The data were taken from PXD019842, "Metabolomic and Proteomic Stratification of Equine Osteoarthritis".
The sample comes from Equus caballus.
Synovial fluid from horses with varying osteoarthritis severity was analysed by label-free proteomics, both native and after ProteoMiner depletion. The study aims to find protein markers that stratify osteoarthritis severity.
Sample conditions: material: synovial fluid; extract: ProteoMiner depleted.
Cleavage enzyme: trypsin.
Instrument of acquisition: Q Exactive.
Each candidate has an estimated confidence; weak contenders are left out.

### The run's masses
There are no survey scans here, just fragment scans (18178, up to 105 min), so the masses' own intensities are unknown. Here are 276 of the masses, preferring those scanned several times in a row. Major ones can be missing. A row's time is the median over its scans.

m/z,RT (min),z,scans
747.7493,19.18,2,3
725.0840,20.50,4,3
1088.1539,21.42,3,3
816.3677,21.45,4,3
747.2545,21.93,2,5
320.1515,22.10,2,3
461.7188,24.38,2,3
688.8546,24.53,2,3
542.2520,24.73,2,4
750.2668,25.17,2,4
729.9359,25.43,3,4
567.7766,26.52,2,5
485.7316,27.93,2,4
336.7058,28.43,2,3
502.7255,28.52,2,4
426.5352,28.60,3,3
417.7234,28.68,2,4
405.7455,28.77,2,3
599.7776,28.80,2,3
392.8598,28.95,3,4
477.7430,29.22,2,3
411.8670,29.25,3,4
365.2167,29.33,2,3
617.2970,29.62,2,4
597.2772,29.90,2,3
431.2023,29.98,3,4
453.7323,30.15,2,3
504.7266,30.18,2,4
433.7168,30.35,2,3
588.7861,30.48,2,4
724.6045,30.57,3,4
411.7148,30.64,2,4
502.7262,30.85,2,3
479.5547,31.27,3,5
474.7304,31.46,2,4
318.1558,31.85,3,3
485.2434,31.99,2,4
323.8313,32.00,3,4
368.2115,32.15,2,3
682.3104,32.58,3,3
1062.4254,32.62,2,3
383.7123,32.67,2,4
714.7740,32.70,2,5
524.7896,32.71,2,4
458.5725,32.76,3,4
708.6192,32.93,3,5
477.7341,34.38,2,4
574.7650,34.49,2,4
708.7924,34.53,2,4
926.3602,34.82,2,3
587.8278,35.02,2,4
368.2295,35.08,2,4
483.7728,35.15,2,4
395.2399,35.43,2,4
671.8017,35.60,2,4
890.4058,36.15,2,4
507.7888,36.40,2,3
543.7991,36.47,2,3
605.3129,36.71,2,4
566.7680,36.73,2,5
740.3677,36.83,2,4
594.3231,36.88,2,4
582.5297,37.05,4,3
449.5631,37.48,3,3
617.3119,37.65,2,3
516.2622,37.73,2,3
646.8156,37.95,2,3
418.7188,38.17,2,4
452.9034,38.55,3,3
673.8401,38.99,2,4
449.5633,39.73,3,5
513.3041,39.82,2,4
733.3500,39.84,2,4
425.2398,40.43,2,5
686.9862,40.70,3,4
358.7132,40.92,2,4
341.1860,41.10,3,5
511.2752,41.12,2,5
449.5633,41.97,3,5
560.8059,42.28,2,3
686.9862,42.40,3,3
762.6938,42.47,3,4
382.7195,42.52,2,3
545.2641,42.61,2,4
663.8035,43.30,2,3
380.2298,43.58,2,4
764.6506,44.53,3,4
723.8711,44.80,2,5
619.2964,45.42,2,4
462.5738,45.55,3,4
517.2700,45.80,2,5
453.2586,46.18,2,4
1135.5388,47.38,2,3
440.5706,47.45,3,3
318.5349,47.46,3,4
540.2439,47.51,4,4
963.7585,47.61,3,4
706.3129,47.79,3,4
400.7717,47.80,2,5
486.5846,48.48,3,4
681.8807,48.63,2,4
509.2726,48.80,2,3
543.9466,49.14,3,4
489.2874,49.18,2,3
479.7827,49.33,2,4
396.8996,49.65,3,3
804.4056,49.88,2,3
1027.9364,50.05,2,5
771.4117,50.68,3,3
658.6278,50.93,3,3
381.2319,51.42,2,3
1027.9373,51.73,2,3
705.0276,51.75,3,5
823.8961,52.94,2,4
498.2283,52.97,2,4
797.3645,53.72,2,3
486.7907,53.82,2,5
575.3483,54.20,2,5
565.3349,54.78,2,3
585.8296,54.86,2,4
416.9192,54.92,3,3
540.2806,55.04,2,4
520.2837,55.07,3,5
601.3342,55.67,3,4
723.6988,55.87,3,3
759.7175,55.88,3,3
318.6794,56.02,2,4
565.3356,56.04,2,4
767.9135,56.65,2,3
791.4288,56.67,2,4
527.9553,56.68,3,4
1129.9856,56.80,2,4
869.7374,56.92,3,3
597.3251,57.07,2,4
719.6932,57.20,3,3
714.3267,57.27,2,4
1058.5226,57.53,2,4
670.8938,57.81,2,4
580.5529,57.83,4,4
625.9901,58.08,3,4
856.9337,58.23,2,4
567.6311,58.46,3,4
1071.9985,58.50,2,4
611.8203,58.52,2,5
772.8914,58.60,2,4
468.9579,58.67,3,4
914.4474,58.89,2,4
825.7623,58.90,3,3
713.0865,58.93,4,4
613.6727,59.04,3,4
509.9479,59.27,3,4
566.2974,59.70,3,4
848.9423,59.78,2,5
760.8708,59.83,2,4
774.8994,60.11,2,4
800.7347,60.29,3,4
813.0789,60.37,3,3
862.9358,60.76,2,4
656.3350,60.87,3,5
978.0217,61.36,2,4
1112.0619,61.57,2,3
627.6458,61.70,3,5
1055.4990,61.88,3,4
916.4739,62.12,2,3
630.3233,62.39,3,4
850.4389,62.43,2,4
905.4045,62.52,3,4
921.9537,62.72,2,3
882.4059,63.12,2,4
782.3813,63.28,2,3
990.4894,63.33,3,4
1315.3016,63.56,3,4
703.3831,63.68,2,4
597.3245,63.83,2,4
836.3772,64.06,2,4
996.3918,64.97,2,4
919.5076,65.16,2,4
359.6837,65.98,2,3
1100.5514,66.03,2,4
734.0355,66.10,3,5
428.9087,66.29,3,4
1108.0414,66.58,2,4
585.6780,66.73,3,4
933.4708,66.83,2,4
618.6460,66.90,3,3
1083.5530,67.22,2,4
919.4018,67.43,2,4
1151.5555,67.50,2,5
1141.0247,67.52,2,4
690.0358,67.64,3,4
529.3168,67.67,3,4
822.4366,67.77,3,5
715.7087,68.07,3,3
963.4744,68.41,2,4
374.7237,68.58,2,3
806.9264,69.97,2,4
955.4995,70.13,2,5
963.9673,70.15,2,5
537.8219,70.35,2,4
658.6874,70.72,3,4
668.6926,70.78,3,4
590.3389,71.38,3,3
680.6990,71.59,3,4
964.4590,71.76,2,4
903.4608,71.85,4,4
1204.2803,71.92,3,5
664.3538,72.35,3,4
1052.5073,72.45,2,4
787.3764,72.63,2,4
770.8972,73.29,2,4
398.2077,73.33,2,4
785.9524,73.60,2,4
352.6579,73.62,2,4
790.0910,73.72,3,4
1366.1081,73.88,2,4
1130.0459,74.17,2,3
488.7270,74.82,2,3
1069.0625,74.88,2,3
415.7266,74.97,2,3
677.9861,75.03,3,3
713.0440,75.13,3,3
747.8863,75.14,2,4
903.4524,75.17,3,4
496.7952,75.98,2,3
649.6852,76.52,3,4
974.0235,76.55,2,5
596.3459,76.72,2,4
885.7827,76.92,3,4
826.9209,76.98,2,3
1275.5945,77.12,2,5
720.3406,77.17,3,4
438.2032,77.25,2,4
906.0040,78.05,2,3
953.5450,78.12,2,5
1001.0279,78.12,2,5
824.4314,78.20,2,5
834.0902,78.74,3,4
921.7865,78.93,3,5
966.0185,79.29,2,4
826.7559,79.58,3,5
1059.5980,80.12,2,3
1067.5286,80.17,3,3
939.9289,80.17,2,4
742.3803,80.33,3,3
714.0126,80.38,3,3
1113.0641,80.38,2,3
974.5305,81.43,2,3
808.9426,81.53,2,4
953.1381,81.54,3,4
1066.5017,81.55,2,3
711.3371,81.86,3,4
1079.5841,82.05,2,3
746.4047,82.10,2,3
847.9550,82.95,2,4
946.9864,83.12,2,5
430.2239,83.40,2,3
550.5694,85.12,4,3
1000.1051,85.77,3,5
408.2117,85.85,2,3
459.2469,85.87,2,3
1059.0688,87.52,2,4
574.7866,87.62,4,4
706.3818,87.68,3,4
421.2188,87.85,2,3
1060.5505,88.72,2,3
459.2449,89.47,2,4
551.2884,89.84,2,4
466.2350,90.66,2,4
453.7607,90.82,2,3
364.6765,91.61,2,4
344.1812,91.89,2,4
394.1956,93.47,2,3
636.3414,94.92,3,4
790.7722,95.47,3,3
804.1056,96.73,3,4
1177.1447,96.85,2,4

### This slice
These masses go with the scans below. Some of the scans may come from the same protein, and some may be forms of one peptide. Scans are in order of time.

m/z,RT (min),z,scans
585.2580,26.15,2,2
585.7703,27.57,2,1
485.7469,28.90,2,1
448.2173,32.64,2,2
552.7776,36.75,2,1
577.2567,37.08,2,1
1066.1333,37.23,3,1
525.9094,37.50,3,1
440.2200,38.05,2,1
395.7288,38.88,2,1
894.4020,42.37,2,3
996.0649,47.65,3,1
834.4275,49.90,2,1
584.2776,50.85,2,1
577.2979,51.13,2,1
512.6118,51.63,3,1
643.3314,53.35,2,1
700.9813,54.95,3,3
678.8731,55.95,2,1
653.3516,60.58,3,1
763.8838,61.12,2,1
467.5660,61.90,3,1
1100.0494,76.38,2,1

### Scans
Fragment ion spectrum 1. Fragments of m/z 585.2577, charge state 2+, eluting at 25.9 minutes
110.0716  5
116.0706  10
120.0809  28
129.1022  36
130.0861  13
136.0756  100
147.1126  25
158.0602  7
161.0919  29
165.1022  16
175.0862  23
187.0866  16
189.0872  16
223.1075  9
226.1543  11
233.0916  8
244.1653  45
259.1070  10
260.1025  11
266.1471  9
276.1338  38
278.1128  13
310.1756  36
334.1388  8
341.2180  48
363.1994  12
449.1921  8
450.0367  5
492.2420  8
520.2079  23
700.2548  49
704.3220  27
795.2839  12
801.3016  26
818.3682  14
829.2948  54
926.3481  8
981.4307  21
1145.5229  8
Assignment: TSYNPDEPPK with a sodium ion in place of a proton (+21.982 Da) (unlocalised) 90%
From: Fibrinogen gamma chain (FGG, F6W2Y1)
Explained peaks: 129.1022 = y1-H2O; 130.0861 = y1-NH3; 136.0756 = Imm-Y; 147.1126 = y1; 161.0919 = a2; 189.0872 = b2; 226.1543 = y2-H2O; 244.1653 = y2; 278.1128 = int. YN; 334.1388 = b3-H2O; 341.2180 = y3; 492.2420 = y4; 704.3220 = y6; 801.3016 = a7; 818.3682 = y7; 829.2948 = b7; 926.3481 = b8; 981.4307 = y8

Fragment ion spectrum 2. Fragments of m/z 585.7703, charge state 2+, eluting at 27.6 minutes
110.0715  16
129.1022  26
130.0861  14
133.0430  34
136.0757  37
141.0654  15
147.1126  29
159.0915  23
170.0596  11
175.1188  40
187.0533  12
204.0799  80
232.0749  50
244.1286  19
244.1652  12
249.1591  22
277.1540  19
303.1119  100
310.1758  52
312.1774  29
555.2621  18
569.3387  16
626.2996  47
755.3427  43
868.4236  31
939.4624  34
Assignment: C[+57.0215]AALEAGGEHR 99%
From: Endosialin (CD248, A0A3Q2HA78)
Explained peaks: 110.0715 = Imm-H; 133.0430 = a1; 175.1188 = y1; 204.0799 = a2; 232.0749 = b2; 303.1119 = b3; 312.1774 = y2; 555.2621 = y5; 626.2996 = y6; 755.3427 = y7; 868.4236 = y8; 939.4624 = y9

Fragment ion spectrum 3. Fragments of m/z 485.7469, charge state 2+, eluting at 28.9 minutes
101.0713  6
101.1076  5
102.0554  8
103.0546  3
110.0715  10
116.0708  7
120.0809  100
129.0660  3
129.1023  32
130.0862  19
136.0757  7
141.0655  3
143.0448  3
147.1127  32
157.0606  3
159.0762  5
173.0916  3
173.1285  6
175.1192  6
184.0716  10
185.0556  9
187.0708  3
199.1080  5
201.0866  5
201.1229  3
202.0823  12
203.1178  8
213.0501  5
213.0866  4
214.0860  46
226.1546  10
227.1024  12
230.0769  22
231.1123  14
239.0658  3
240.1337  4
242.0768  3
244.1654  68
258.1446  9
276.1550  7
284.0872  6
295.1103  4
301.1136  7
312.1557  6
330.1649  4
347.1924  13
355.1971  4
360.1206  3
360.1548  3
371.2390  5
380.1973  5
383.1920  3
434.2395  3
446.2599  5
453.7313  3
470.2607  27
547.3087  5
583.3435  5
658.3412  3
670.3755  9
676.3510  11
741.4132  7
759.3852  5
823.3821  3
Assignment: NDASLPEPK 99%
From: Asparagine--tRNA ligase, cytoplasmic (NARS1, A0A3Q2GV25)
Explained peaks: 101.1076 = Imm-K; 102.0554 = Imm-E; 129.1023 = y1-H2O; 130.0862 = y1-NH3; 147.1127 = y1; 202.0823 = a2; 213.0501 = b2-NH3; 226.1546 = y2-H2O; 230.0769 = b2; 244.1654 = y2; 284.0872 = b3-NH3; 301.1136 = b3; 355.1971 = y3-H2O; 470.2607 = y4; 583.3435 = y5; 670.3755 = y6; 741.4132 = y7
Further peaks fit a co-eluting peptide: FM[+15.9949]ETVAEK [z=2] - 276.1550 = y2; 295.1103 = b2; 347.1924 = y3; 446.2599 = y4; 547.3087 = y5; 676.3510 = y6; 823.3821 = y7

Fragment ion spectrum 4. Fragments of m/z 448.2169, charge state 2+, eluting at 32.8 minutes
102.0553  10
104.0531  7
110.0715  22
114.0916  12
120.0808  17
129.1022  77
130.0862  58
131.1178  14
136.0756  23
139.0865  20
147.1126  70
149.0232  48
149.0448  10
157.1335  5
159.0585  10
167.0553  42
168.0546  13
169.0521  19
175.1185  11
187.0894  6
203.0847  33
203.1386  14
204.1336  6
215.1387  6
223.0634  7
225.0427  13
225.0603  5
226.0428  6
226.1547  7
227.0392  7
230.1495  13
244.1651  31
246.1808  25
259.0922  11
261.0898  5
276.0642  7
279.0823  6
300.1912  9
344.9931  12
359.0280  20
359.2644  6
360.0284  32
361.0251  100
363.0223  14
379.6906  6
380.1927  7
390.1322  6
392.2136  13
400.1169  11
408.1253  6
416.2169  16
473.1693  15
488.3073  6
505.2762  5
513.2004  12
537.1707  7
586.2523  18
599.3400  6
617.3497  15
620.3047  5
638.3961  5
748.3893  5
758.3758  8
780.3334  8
Assignment: M[+15.9949]MEEIVK 95%
From: Fibrinogen gamma chain (FGG, F6W2Y1)
Explained peaks: 102.0553 = Imm-E; 104.0531 = Imm-M; 129.1022 = y1-H2O; 130.0862 = y1-NH3; 147.1126 = y1; 246.1808 = y2; 279.0823 = b2; 359.2644 = y3; 390.1322 = int. MEE; 408.1253 = b3; 416.2169 = parent-CH4SO(2+); 473.1693 = b4-CH4SO; 488.3073 = y4; 537.1707 = b4; 586.2523 = b5-CH4SO; 599.3400 = y5-H2O; 617.3497 = y5; 748.3893 = y6

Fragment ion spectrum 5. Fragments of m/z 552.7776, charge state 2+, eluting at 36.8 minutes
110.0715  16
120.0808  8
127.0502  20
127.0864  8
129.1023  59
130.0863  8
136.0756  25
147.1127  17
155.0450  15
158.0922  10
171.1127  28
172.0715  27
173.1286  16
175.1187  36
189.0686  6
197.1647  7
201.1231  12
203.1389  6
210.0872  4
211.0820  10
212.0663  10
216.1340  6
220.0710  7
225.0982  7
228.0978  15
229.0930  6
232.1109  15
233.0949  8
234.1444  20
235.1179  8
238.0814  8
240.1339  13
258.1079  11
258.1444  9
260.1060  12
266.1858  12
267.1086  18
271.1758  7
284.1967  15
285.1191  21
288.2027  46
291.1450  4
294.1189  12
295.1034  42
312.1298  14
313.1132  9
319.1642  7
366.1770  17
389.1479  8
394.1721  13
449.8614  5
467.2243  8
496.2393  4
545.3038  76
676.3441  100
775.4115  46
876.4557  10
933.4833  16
Assignment: GNGTVMGAEIR 98%
From: Myosin light polypeptide 6 (MYL6, A0A3Q2LC54)
Explained peaks: 155.0450 = b2-NH3; 158.0922 = y1-NH3; 172.0715 = b2; 173.1286 = int. TV-CO; 175.1187 = y1; 189.0686 = int. MG; 201.1231 = int. TV; 211.0820 = b3-H2O; 212.0663 = b3-NH3; 229.0930 = b3; 240.1339 = int. GTV-H2O; 258.1079 = int. GAE; 258.1444 = int. GTV; 260.1060 = int. MGA; 271.1758 = y2-NH3; 288.2027 = y2; 312.1298 = b4-H2O; 313.1132 = b4-NH3; 389.1479 = int. MGAE; 545.3038 = y5; 676.3441 = y6; 775.4115 = y7; 876.4557 = y8; 933.4833 = y9

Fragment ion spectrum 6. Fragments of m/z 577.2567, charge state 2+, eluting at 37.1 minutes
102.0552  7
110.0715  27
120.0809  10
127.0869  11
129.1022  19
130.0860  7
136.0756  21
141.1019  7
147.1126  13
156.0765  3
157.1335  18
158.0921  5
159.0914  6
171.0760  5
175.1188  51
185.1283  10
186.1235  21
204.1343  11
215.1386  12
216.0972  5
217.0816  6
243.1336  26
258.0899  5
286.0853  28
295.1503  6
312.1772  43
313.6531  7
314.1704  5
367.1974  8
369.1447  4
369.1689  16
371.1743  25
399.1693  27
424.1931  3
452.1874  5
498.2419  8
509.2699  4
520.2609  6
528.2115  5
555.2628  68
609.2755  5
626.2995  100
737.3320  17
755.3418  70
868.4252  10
Relative to scan 2, this peptide measures about 17.03 Da lighter. The peaks in common include that scan's y1, y2, y5, y6, y7 and y8. Moved by the same mass: that scan's b3 to 286.0853.
Assignment: C[+39.9949]AALEAGGEHR 70%
From: Endosialin (CD248, A0A3Q2HA78), if the peptide is right
Explained peaks: 102.0552 = Imm-E; 110.0715 = Imm-H; 157.1335 = int. AL-CO; 158.0921 = y1-NH3; 175.1188 = y1; 185.1283 = int. AL; 215.1386 = int. LE-CO; 243.1336 = int. LE; 258.0899 = a3; 286.0853 = b3; 295.1503 = y2-NH3; 312.1772 = y2; 313.6531 = y6(2+); 314.1704 = int. ALE; 369.1689 = y7-H2O(2+); 371.1743 = a4; 399.1693 = b4; 424.1931 = y3-NH3; 498.2419 = y4; 528.2115 = b5; 555.2628 = y5; 609.2755 = y6-NH3; 626.2995 = y6; 737.3320 = y7-H2O; 755.3418 = y7; 868.4252 = y8

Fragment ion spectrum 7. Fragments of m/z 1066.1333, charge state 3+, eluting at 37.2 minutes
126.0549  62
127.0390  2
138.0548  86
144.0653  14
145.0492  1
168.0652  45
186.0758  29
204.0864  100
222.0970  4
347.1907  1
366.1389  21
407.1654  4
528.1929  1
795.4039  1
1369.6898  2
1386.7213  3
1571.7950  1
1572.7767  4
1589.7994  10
Assignment: no confident match

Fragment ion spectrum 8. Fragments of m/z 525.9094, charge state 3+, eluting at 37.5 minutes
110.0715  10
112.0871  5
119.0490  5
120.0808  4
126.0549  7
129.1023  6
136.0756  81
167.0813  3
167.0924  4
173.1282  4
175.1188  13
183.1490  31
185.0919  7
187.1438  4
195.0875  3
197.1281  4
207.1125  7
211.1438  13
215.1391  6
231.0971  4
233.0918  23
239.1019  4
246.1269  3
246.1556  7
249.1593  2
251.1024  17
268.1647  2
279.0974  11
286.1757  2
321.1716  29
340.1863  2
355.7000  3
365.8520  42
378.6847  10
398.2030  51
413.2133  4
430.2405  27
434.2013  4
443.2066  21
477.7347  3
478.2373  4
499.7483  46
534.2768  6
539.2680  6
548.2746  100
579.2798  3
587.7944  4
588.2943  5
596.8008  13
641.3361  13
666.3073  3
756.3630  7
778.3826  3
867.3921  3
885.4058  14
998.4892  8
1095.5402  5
Assignment: no peptide assigned

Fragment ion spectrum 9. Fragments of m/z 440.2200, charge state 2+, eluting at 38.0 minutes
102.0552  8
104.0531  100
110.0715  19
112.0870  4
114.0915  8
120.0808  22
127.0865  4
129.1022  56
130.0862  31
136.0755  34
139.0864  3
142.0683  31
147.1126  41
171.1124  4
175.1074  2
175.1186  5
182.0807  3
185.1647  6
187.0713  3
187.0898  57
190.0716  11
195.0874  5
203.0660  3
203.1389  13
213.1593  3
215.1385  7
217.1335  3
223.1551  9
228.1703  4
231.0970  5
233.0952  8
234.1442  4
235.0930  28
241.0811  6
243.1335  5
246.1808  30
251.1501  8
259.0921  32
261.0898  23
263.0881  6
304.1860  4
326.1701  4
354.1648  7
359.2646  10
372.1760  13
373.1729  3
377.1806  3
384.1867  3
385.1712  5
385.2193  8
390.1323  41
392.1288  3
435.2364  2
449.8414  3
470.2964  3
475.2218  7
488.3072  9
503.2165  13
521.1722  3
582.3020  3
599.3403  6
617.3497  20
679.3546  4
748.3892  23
Relative to scan 4, this peptide measures about 15.99 Da lighter. Recurring here: that scan's y1, y2, y3, y4, y5 and y6. Moved by the same mass: scan 4's b2 to 263.0881, b3 to 392.1288, b4 to 521.1722.
Assignment: MMEEIVK 99%
From: Fibrinogen gamma chain (FGG, F6W2Y1)
Explained peaks: 102.0552 = Imm-E; 104.0531 = Imm-M; 129.1022 = y1-H2O; 130.0862 = y1-NH3; 147.1126 = y1; 228.1703 = y2-H2O; 235.0930 = a2; 246.1808 = y2; 263.0881 = b2; 354.1648 = int. EEI-H2O; 359.2646 = y3; 372.1760 = int. EEI; 390.1323 = int. MEE; 392.1288 = b3; 470.2964 = y4-H2O; 488.3072 = y4; 503.2165 = int. MEEI; 521.1722 = b4; 599.3403 = y5-H2O; 617.3497 = y5; 748.3892 = y6

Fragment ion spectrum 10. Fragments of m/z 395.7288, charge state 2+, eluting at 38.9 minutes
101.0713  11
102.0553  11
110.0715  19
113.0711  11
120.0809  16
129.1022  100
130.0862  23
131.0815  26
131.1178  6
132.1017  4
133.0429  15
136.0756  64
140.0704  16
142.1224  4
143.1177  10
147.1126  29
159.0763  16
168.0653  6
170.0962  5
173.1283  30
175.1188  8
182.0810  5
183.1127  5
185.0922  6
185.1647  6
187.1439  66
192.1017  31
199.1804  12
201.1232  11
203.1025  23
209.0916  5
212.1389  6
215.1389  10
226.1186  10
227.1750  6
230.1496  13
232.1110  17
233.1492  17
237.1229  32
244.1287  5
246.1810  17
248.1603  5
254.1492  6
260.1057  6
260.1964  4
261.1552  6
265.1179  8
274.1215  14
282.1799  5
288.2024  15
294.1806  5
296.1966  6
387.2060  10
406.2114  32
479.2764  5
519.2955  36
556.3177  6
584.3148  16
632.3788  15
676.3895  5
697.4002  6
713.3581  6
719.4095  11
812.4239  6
Assignment: ASLLC[+57.0215]VK 99%
From: Endosialin (CD248, A0A3Q2HA78)
Explained peaks: 129.1022 = y1-H2O; 130.0862 = y1-NH3; 131.0815 = a2; 133.0429 = Imm-C(cam); 147.1126 = y1; 159.0763 = b2; 246.1810 = y2; 254.1492 = b3-H2O; 387.2060 = int. LLC[+57.0215]; 406.2114 = y3; 519.2955 = y4; 632.3788 = y5; 719.4095 = y6

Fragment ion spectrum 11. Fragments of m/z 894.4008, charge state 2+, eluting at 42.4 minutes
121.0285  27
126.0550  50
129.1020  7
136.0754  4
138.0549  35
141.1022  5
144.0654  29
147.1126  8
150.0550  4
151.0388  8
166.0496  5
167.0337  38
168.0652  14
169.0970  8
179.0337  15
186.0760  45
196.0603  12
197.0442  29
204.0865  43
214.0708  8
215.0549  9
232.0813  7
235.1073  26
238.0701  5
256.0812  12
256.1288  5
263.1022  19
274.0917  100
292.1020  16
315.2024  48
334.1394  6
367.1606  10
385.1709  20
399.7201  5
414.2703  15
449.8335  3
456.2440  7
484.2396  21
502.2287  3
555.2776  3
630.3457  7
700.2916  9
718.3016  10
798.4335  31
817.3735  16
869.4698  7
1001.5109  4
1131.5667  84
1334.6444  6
Assignment: DFAPAS[+656.2276]EVPAK 90%
From: Uncharacterized protein (A0A9L0SX36)
Explained peaks: 129.1020 = y1-H2O; 138.0549 = oxonium HexNAc fragment; 141.1022 = int. AP-CO; 144.0654 = oxonium HexNAc fragment; 147.1126 = y1; 168.0652 = oxonium HexNAc-2H2O; 169.0970 = int. AP; 186.0760 = oxonium HexNAc-H2O; 204.0865 = oxonium HexNAc; 235.1073 = a2; 256.1288 = int. PAS; 263.1022 = b2; 274.0917 = oxonium NeuAc-H2O; 292.1020 = oxonium NeuAc; 315.2024 = y3; 334.1394 = b3; 385.1709 = int. PASE; 399.7201 = y8(2+); 414.2703 = y4; 484.2396 = int. PASEV; 502.2287 = b5; 630.3457 = y6; 700.2916 = b7-H2O; 718.3016 = b7; 798.4335 = y8; 817.3735 = b8; 869.4698 = y9; 1131.5667 = Y0; 1334.6444 = Y1

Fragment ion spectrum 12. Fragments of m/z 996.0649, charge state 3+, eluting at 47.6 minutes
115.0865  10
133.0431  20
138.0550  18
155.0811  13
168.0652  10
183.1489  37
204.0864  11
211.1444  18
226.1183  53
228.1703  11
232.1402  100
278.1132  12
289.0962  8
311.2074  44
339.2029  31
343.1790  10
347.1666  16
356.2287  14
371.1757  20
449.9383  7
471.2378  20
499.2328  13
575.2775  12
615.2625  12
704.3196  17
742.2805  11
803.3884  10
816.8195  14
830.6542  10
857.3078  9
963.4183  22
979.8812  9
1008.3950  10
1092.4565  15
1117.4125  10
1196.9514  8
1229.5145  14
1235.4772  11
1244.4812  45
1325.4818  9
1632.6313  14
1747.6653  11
Assignment: AGPLC[+57.0215]PGTGC[+57.0215]GPDNGGC[+57.0215]EHEC[+57.0215]VEEVDGR 99%
From: Endosialin (CD248, A0A3Q2HA78)
Explained peaks: 133.0431 = Imm-C(cam); 155.0811 = int. GP; 183.1489 = int. PL-CO; 211.1444 = int. PL; 226.1183 = b3; 232.1402 = y2; 311.2074 = a4; 339.2029 = b4; 347.1666 = y3; 371.1757 = int. PLC[+57.0215]; 471.2378 = a5; 499.2328 = b5; 575.2775 = y5; 615.2625 = y10(2+); 704.3196 = y6; 803.3884 = y7; 816.8195 = y14(2+); 963.4183 = y8; 979.8812 = y17(2+); 1008.3950 = y18(2+); 1092.4565 = y9; 1229.5145 = y10; 1235.4772 = y23-H2O(2+); 1244.4812 = y23(2+); 1632.6313 = y14

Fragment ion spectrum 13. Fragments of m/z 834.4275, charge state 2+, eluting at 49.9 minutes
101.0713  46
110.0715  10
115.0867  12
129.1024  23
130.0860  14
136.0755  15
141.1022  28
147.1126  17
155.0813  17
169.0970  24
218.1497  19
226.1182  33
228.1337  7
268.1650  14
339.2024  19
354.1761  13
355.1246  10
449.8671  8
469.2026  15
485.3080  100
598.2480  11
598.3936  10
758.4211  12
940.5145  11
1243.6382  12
Assignment: APQQDEIQC[+57.0215]LPGLAK 99%
From: Carboxypeptidase (CTSA, F6QJ78)
Explained peaks: 101.0713 = Imm-Q; 129.1024 = y1-H2O; 130.0860 = y1-NH3; 141.1022 = a2; 147.1126 = y1; 155.0813 = int. PG; 169.0970 = b2; 218.1497 = y2; 226.1182 = int. PQ; 268.1650 = int. LPG; 339.2024 = int. PGLA; 354.1761 = int. PQQ; 469.2026 = int. PQQD; 485.3080 = y5; 598.2480 = int. PQQDE; 598.3936 = y6; 758.4211 = y7; 1243.6382 = y11

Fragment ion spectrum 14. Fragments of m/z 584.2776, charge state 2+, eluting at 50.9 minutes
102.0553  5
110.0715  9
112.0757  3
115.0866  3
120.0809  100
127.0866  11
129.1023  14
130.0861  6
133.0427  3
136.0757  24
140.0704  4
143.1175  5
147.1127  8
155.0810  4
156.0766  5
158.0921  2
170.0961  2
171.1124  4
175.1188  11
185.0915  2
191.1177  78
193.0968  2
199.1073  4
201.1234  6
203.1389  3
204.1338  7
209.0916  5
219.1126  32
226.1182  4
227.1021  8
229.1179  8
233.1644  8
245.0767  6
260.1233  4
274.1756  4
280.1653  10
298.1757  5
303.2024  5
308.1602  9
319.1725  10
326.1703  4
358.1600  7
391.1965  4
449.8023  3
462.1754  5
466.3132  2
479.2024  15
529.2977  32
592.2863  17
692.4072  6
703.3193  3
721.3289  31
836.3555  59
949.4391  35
Assignment: AFIDELC[+57.0215]GSR 99%
From: Extracellular matrix protein 1 (ECM1, F6QYS3)
Explained peaks: 102.0553 = Imm-E; 120.0809 = Imm-F; 133.0427 = Imm-C(cam); 158.0921 = y1-NH3; 175.1188 = y1; 191.1177 = a2; 201.1234 = int. ID-CO; 219.1126 = b2; 229.1179 = int. ID; 245.0767 = int. DE; 319.1725 = y3; 358.1600 = int. IDE; 462.1754 = y4-NH3; 479.2024 = y4; 592.2863 = y5; 703.3193 = y6-H2O; 721.3289 = y6; 836.3555 = y7; 949.4391 = y8

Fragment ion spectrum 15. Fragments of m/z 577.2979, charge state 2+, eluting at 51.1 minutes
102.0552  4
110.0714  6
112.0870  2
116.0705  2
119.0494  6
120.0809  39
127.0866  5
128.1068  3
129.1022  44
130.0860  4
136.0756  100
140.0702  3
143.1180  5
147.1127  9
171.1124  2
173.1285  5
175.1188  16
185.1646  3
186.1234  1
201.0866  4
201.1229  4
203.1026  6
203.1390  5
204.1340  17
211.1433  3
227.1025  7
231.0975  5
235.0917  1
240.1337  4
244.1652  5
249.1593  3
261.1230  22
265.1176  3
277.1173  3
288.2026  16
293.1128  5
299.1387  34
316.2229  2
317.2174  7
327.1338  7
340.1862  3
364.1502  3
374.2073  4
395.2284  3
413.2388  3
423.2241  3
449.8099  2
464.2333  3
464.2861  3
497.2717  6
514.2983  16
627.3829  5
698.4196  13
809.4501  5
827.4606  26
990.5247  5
Assignment: YYEALPELR 99%
From: Alpha-1,4 glucan phosphorylase (PYGL, A0A9L0TSV9)
Explained peaks: 102.0552 = Imm-E; 112.0870 = Imm-R-NH3; 136.0756 = Imm-Y; 175.1188 = y1; 201.0866 = int. EA; 211.1433 = int. LP; 227.1025 = int. PE; 265.1176 = int. YE-CO; 288.2026 = y2; 293.1128 = int. YE; 299.1387 = a2; 327.1338 = b2; 340.1862 = int. LPE; 364.1502 = int. YEA; 497.2717 = y4-NH3; 514.2983 = y4; 627.3829 = y5; 698.4196 = y6; 809.4501 = y7-H2O; 827.4606 = y7; 990.5247 = y8

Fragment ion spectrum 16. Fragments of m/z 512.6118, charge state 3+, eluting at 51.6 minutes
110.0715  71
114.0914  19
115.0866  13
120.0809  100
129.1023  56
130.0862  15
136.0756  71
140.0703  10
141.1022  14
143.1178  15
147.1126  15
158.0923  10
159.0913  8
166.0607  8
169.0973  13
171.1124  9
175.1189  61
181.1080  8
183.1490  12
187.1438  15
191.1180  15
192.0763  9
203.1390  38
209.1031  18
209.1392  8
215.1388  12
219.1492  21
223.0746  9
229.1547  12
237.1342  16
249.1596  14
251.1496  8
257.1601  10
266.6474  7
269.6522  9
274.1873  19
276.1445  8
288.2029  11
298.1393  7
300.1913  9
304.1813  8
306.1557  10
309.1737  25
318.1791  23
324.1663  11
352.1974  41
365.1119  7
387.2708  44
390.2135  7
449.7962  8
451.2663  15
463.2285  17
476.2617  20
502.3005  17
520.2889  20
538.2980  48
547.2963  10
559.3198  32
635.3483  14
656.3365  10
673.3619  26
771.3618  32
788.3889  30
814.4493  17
Assignment: TLHVSPLDNGDLVR 99%
From: Tyrosine-protein phosphatase non-receptor type (PTPN6, F6U9W6)
Explained peaks: 110.0715 = Imm-H; 158.0923 = y1-NH3; 175.1189 = y1; 187.1438 = a2; 209.1392 = int. HV-CO; 215.1388 = b2; 237.1342 = int. HV; 251.1496 = int. LH; 257.1601 = y2-NH3; 269.6522 = b5(2+); 274.1873 = y2; 306.1557 = int. HVS-H2O; 309.1737 = b6-H2O(2+); 318.1791 = b6(2+); 324.1663 = int. HVS; 352.1974 = b3; 387.2708 = y3; 451.2663 = b4; 502.3005 = y4; 520.2889 = b5-H2O; 538.2980 = b5; 559.3198 = y5; 635.3483 = b6; 656.3365 = y6-NH3; 673.3619 = y6; 771.3618 = y7-NH3; 788.3889 = y7

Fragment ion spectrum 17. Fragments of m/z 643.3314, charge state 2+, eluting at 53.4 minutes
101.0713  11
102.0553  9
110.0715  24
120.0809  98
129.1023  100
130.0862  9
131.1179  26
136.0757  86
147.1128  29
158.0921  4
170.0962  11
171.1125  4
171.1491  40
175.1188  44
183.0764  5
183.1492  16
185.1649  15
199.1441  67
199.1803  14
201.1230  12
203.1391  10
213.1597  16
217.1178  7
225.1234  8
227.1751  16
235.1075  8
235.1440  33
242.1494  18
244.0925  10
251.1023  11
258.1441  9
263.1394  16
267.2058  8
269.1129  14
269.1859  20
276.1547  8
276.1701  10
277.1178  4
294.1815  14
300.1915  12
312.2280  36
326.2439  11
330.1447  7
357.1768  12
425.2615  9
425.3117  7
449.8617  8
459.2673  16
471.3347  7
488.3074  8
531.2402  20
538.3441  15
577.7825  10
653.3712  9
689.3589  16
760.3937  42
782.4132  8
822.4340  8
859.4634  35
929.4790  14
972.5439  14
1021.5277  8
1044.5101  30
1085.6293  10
Assignment: LQDFEDILHR 99%
From: Fibrinogen gamma chain (FGG, F6W2Y1)
Explained peaks: 101.0713 = Imm-Q; 102.0553 = Imm-E; 110.0715 = Imm-H; 120.0809 = Imm-F; 158.0921 = y1-NH3; 175.1188 = y1; 225.1234 = b2-NH3; 242.1494 = b2; 357.1768 = b3; 425.2615 = y3; 538.3441 = y4; 577.7825 = y9-H2O(2+); 653.3712 = y5; 782.4132 = y6; 929.4790 = y7; 1044.5101 = y8

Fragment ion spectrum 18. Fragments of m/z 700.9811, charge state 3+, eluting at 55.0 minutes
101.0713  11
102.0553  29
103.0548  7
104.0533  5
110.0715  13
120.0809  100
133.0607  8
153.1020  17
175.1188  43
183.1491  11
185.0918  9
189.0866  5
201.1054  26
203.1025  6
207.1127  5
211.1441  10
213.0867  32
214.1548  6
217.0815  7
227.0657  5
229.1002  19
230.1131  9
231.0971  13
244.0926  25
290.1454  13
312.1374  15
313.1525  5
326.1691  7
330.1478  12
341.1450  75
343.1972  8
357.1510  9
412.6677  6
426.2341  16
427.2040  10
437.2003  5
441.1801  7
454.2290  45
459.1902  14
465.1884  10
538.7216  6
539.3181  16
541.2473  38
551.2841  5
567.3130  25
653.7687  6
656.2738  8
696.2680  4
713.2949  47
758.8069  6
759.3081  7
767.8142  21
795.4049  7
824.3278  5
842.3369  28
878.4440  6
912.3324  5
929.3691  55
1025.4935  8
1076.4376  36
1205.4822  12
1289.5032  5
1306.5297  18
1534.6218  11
Assignment: LPDQLPMTEFSEGDNHDR 99%
From: Clusterin (CLU, Q29482)
Explained peaks: 101.0713 = Imm-Q; 102.0553 = Imm-E; 104.0533 = Imm-M; 110.0715 = Imm-H; 120.0809 = Imm-F; 175.1188 = y1; 183.1491 = a2; 185.0918 = int. PD-CO; 189.0866 = int. SE-CO; 201.1054 = int. PM-CO; 203.1025 = int. TE-CO; 211.1441 = b2; 213.0867 = int. PD; 217.0815 = int. SE; 229.1002 = int. PM; 231.0971 = int. TE; 244.0926 = int. DQ; 290.1454 = y2; 312.1374 = int. PMT-H2O; 326.1691 = b3; 330.1478 = int. PMT; 341.1450 = int. PDQ; 357.1510 = y6(2+); 412.6677 = y7-H2O(2+); 426.2341 = a4; 427.2040 = y3; 437.2003 = b4-NH3; 454.2290 = b4; 459.1902 = int. PMTE; 465.1884 = y8(2+); 538.7216 = y9(2+); 539.3181 = a5; 541.2473 = y4; 551.2841 = int. PDQLP; 567.3130 = b5; 653.7687 = y11(2+); 656.2738 = y5; 696.2680 = y6-NH3; 713.2949 = y6; 758.8069 = y13-H2O(2+); 759.3081 = y13-NH3(2+); 767.8142 = y13(2+); 795.4049 = b7; 824.3278 = y7-H2O; 842.3369 = y7; 878.4440 = b8-H2O; 929.3691 = y8; 1025.4935 = b9; 1076.4376 = y9; 1205.4822 = y10; 1289.5032 = y11-NH3; 1306.5297 = y11; 1534.6218 = y13

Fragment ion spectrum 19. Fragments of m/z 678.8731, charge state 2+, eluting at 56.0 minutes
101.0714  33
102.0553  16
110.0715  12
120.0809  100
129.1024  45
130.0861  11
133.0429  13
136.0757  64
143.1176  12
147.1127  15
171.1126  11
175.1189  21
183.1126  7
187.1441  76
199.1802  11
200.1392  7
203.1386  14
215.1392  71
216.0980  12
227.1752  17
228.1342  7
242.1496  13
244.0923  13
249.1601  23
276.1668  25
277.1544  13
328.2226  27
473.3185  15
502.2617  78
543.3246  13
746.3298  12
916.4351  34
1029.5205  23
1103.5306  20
Assignment: TLLLAVEDPETR 99%
From: L-fucose kinase (FCSK, A0A9L0RJQ5)
Explained peaks: 102.0553 = Imm-E; 143.1176 = int. AV-CO; 171.1126 = int. AV; 175.1189 = y1; 187.1441 = a2; 199.1802 = int. LL-CO; 215.1392 = b2; 227.1752 = int. LL; 276.1668 = y2; 328.2226 = b3; 502.2617 = y4; 746.3298 = y6; 916.4351 = y8; 1029.5205 = y9

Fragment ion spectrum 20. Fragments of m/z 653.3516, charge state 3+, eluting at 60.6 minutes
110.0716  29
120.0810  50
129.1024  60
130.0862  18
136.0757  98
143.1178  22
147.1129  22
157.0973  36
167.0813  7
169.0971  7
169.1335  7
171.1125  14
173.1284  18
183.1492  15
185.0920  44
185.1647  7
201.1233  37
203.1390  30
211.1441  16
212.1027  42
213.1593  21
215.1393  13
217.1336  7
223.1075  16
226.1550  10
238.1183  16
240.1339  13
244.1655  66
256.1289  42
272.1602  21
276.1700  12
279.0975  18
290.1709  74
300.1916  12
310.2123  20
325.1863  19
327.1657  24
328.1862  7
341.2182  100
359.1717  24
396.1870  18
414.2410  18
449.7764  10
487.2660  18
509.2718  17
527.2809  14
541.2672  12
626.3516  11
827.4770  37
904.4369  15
Assignment: SPAASIVYDLNPNFKPPK 98%
From: Asparagine--tRNA ligase, cytoplasmic (NARS1, A0A3Q2GV25)
Explained peaks: 120.0810 = Imm-F; 129.1024 = y1-H2O; 130.0862 = y1-NH3; 136.0757 = Imm-Y; 147.1129 = y1; 157.0973 = a2; 167.0813 = b2-H2O; 169.0971 = int. PA; 171.1125 = y3(2+); 173.1284 = int. SI-CO; 185.0920 = b2; 185.1647 = int. IV-CO; 201.1233 = int. SI; 212.1027 = int. NP; 213.1593 = int. IV; 226.1550 = y2-H2O; 238.1183 = b3-H2O; 240.1339 = int. PAA; 244.1655 = y2; 256.1289 = b3; 272.1602 = int. ASI; 276.1700 = int. FK; 279.0975 = int. YD; 300.1916 = int. SIV; 325.1863 = int. LNP; 327.1657 = b4; 341.2182 = y3; 359.1717 = int. PNF; 396.1870 = b5-H2O; 414.2410 = y7(2+); 487.2660 = int. PNFK; 509.2718 = b6-H2O; 527.2809 = b6; 626.3516 = b7; 827.4770 = y7; 904.4369 = b9

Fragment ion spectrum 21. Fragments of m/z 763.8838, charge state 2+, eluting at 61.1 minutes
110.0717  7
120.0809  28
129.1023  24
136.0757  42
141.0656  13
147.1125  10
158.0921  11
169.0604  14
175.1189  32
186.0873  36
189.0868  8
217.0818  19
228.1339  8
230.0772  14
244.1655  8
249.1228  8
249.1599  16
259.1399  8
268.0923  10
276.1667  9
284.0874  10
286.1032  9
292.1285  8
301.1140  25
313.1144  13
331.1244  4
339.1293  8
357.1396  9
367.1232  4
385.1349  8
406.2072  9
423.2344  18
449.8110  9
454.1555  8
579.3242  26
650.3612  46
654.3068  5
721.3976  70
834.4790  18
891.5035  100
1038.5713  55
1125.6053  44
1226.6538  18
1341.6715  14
Assignment: ANDTSFGLAAGVFTR 99%
From: 4-trimethylaminobutyraldehyde dehydrogenase (ALDH9A1, A0A5F5PK95)
Explained peaks: 120.0809 = Imm-F; 158.0921 = a2; 169.0604 = b2-NH3; 175.1189 = y1; 186.0873 = b2; 189.0868 = int. TS; 217.0818 = int. DT; 228.1339 = int. AGV; 230.0772 = int. ND; 249.1228 = int. FT; 259.1399 = y2-NH3; 276.1667 = y2; 284.0874 = b3-NH3; 292.1285 = int. SFG; 301.1140 = b3; 313.1144 = int. NDT-H2O; 331.1244 = int. NDT; 385.1349 = b4-NH3; 406.2072 = y3-NH3; 423.2344 = y3; 579.3242 = y5; 650.3612 = y6; 721.3976 = y7; 834.4790 = y8; 891.5035 = y9; 1038.5713 = y10; 1125.6053 = y11; 1226.6538 = y12; 1341.6715 = y13

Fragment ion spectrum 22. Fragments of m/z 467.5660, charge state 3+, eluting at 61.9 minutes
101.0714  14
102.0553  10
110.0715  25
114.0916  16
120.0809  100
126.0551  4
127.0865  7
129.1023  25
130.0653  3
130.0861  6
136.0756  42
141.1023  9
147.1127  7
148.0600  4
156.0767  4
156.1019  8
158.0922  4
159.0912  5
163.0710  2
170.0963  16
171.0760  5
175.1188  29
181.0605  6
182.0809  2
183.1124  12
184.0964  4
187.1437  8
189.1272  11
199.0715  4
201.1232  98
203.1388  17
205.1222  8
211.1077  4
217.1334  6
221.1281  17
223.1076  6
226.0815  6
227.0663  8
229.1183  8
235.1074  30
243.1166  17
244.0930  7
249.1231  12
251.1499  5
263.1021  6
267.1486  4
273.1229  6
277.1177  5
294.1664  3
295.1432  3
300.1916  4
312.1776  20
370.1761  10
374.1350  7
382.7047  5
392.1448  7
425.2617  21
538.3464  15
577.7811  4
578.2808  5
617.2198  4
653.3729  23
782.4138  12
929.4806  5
Compared with scan 17, the neutral mass is about 115.03 Da heavier. Shared peaks include that scan's y1, y3, y4, y5, y6 and y7.
Assignment: DLQDFEDILHR 99%
From: Fibrinogen gamma chain (FGG, F6W2Y1)
Explained peaks: 101.0714 = Imm-Q; 102.0553 = Imm-E; 110.0715 = Imm-H; 120.0809 = Imm-F; 158.0922 = y1-NH3; 175.1188 = y1; 201.1232 = a2; 211.1077 = b2-H2O; 229.1183 = b2; 235.1074 = int. DF-CO; 244.0930 = int. QD; 249.1231 = int. FE-CO; 251.1499 = int. LH; 263.1021 = int. DF; 277.1177 = int. FE; 294.1664 = y2-H2O; 312.1776 = y2; 374.1350 = int. DFE-H2O; 382.7047 = y6-H2O(2+); 392.1448 = int. DFE; 425.2617 = y3; 538.3464 = y4; 577.7811 = y9-H2O(2+); 578.2808 = y9-NH3(2+); 653.3729 = y5; 782.4138 = y6; 929.4806 = y7

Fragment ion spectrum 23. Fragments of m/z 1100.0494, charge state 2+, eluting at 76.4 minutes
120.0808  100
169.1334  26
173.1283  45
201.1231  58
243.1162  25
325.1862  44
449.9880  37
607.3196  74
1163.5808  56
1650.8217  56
Assignment: SLFSNPVQYWEIQPSTFR 60%
From: Decorin (DCN, O46542), if the peptide is right
Explained peaks: 120.0808 = Imm-F; 173.1283 = a2; 201.1231 = b2; 325.1862 = int. PVQ; 607.3196 = y5; 1163.5808 = y9; 1650.8217 = y13

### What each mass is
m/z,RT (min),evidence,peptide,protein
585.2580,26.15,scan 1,TSYNPDEPPK with a sodium ion in place of a proton (+21.982 Da) (unlocalised),FGG
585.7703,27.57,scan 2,C[+57.0215]AALEAGGEHR,CD248
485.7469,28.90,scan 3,NDASLPEPK,NARS1
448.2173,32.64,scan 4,M[+15.9949]MEEIVK,FGG
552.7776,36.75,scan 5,GNGTVMGAEIR,MYL6
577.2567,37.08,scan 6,C[+39.9949]AALEAGGEHR (uncertain),"CD248, if the peptide is right"
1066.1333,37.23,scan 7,unknown,-
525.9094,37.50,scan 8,unknown,-
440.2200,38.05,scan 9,MMEEIVK,FGG
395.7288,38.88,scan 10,ASLLC[+57.0215]VK,CD248
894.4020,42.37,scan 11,DFAPAS[+656.2276]EVPAK,Uncharacterized protein (A0A9L0SX36)
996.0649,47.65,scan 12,AGPLC[+57.0215]PGTGC[+57.0215]GPDNGGC[+57.0215]EHEC[+57.0215]VEEVDGR,CD248
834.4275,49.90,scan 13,APQQDEIQC[+57.0215]LPGLAK,CTSA
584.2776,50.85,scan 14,AFIDELC[+57.0215]GSR,ECM1
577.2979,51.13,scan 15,YYEALPELR,PYGL
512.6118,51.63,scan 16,TLHVSPLDNGDLVR,PTPN6
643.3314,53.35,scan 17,LQDFEDILHR,FGG
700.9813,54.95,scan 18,LPDQLPMTEFSEGDNHDR,CLU
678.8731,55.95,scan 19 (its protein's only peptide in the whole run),TLLLAVEDPETR,FCSK (rests on one peptide)
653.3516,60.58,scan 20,SPAASIVYDLNPNFKPPK,NARS1
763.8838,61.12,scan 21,ANDTSFGLAAGVFTR,ALDH9A1
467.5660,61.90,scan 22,DLQDFEDILHR,FGG
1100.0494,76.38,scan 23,SLFSNPVQYWEIQPSTFR (uncertain),"DCN, if the peptide is right"

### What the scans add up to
- Scans 1, 4, 9, 17 and 22: 4 peptides of Fibrinogen gamma chain (FGG, F6W2Y1). These scans cover residues 65-75, 92-101 and 115-121 of its 444 residues.
- Scans 2, 10 and 12: 3 peptides of Endosialin (CD248, A0A3Q2HA78). These scans cover residues 131-141, 209-215 and 226-253 of its 773 residues. Scan 6 may belong here too.
- Scans 3 and 20: 2 peptides of Asparagine--tRNA ligase, cytoplasmic (NARS1, A0A3Q2GV25). These scans cover residues 116-124 and 350-367 of its 530 residues.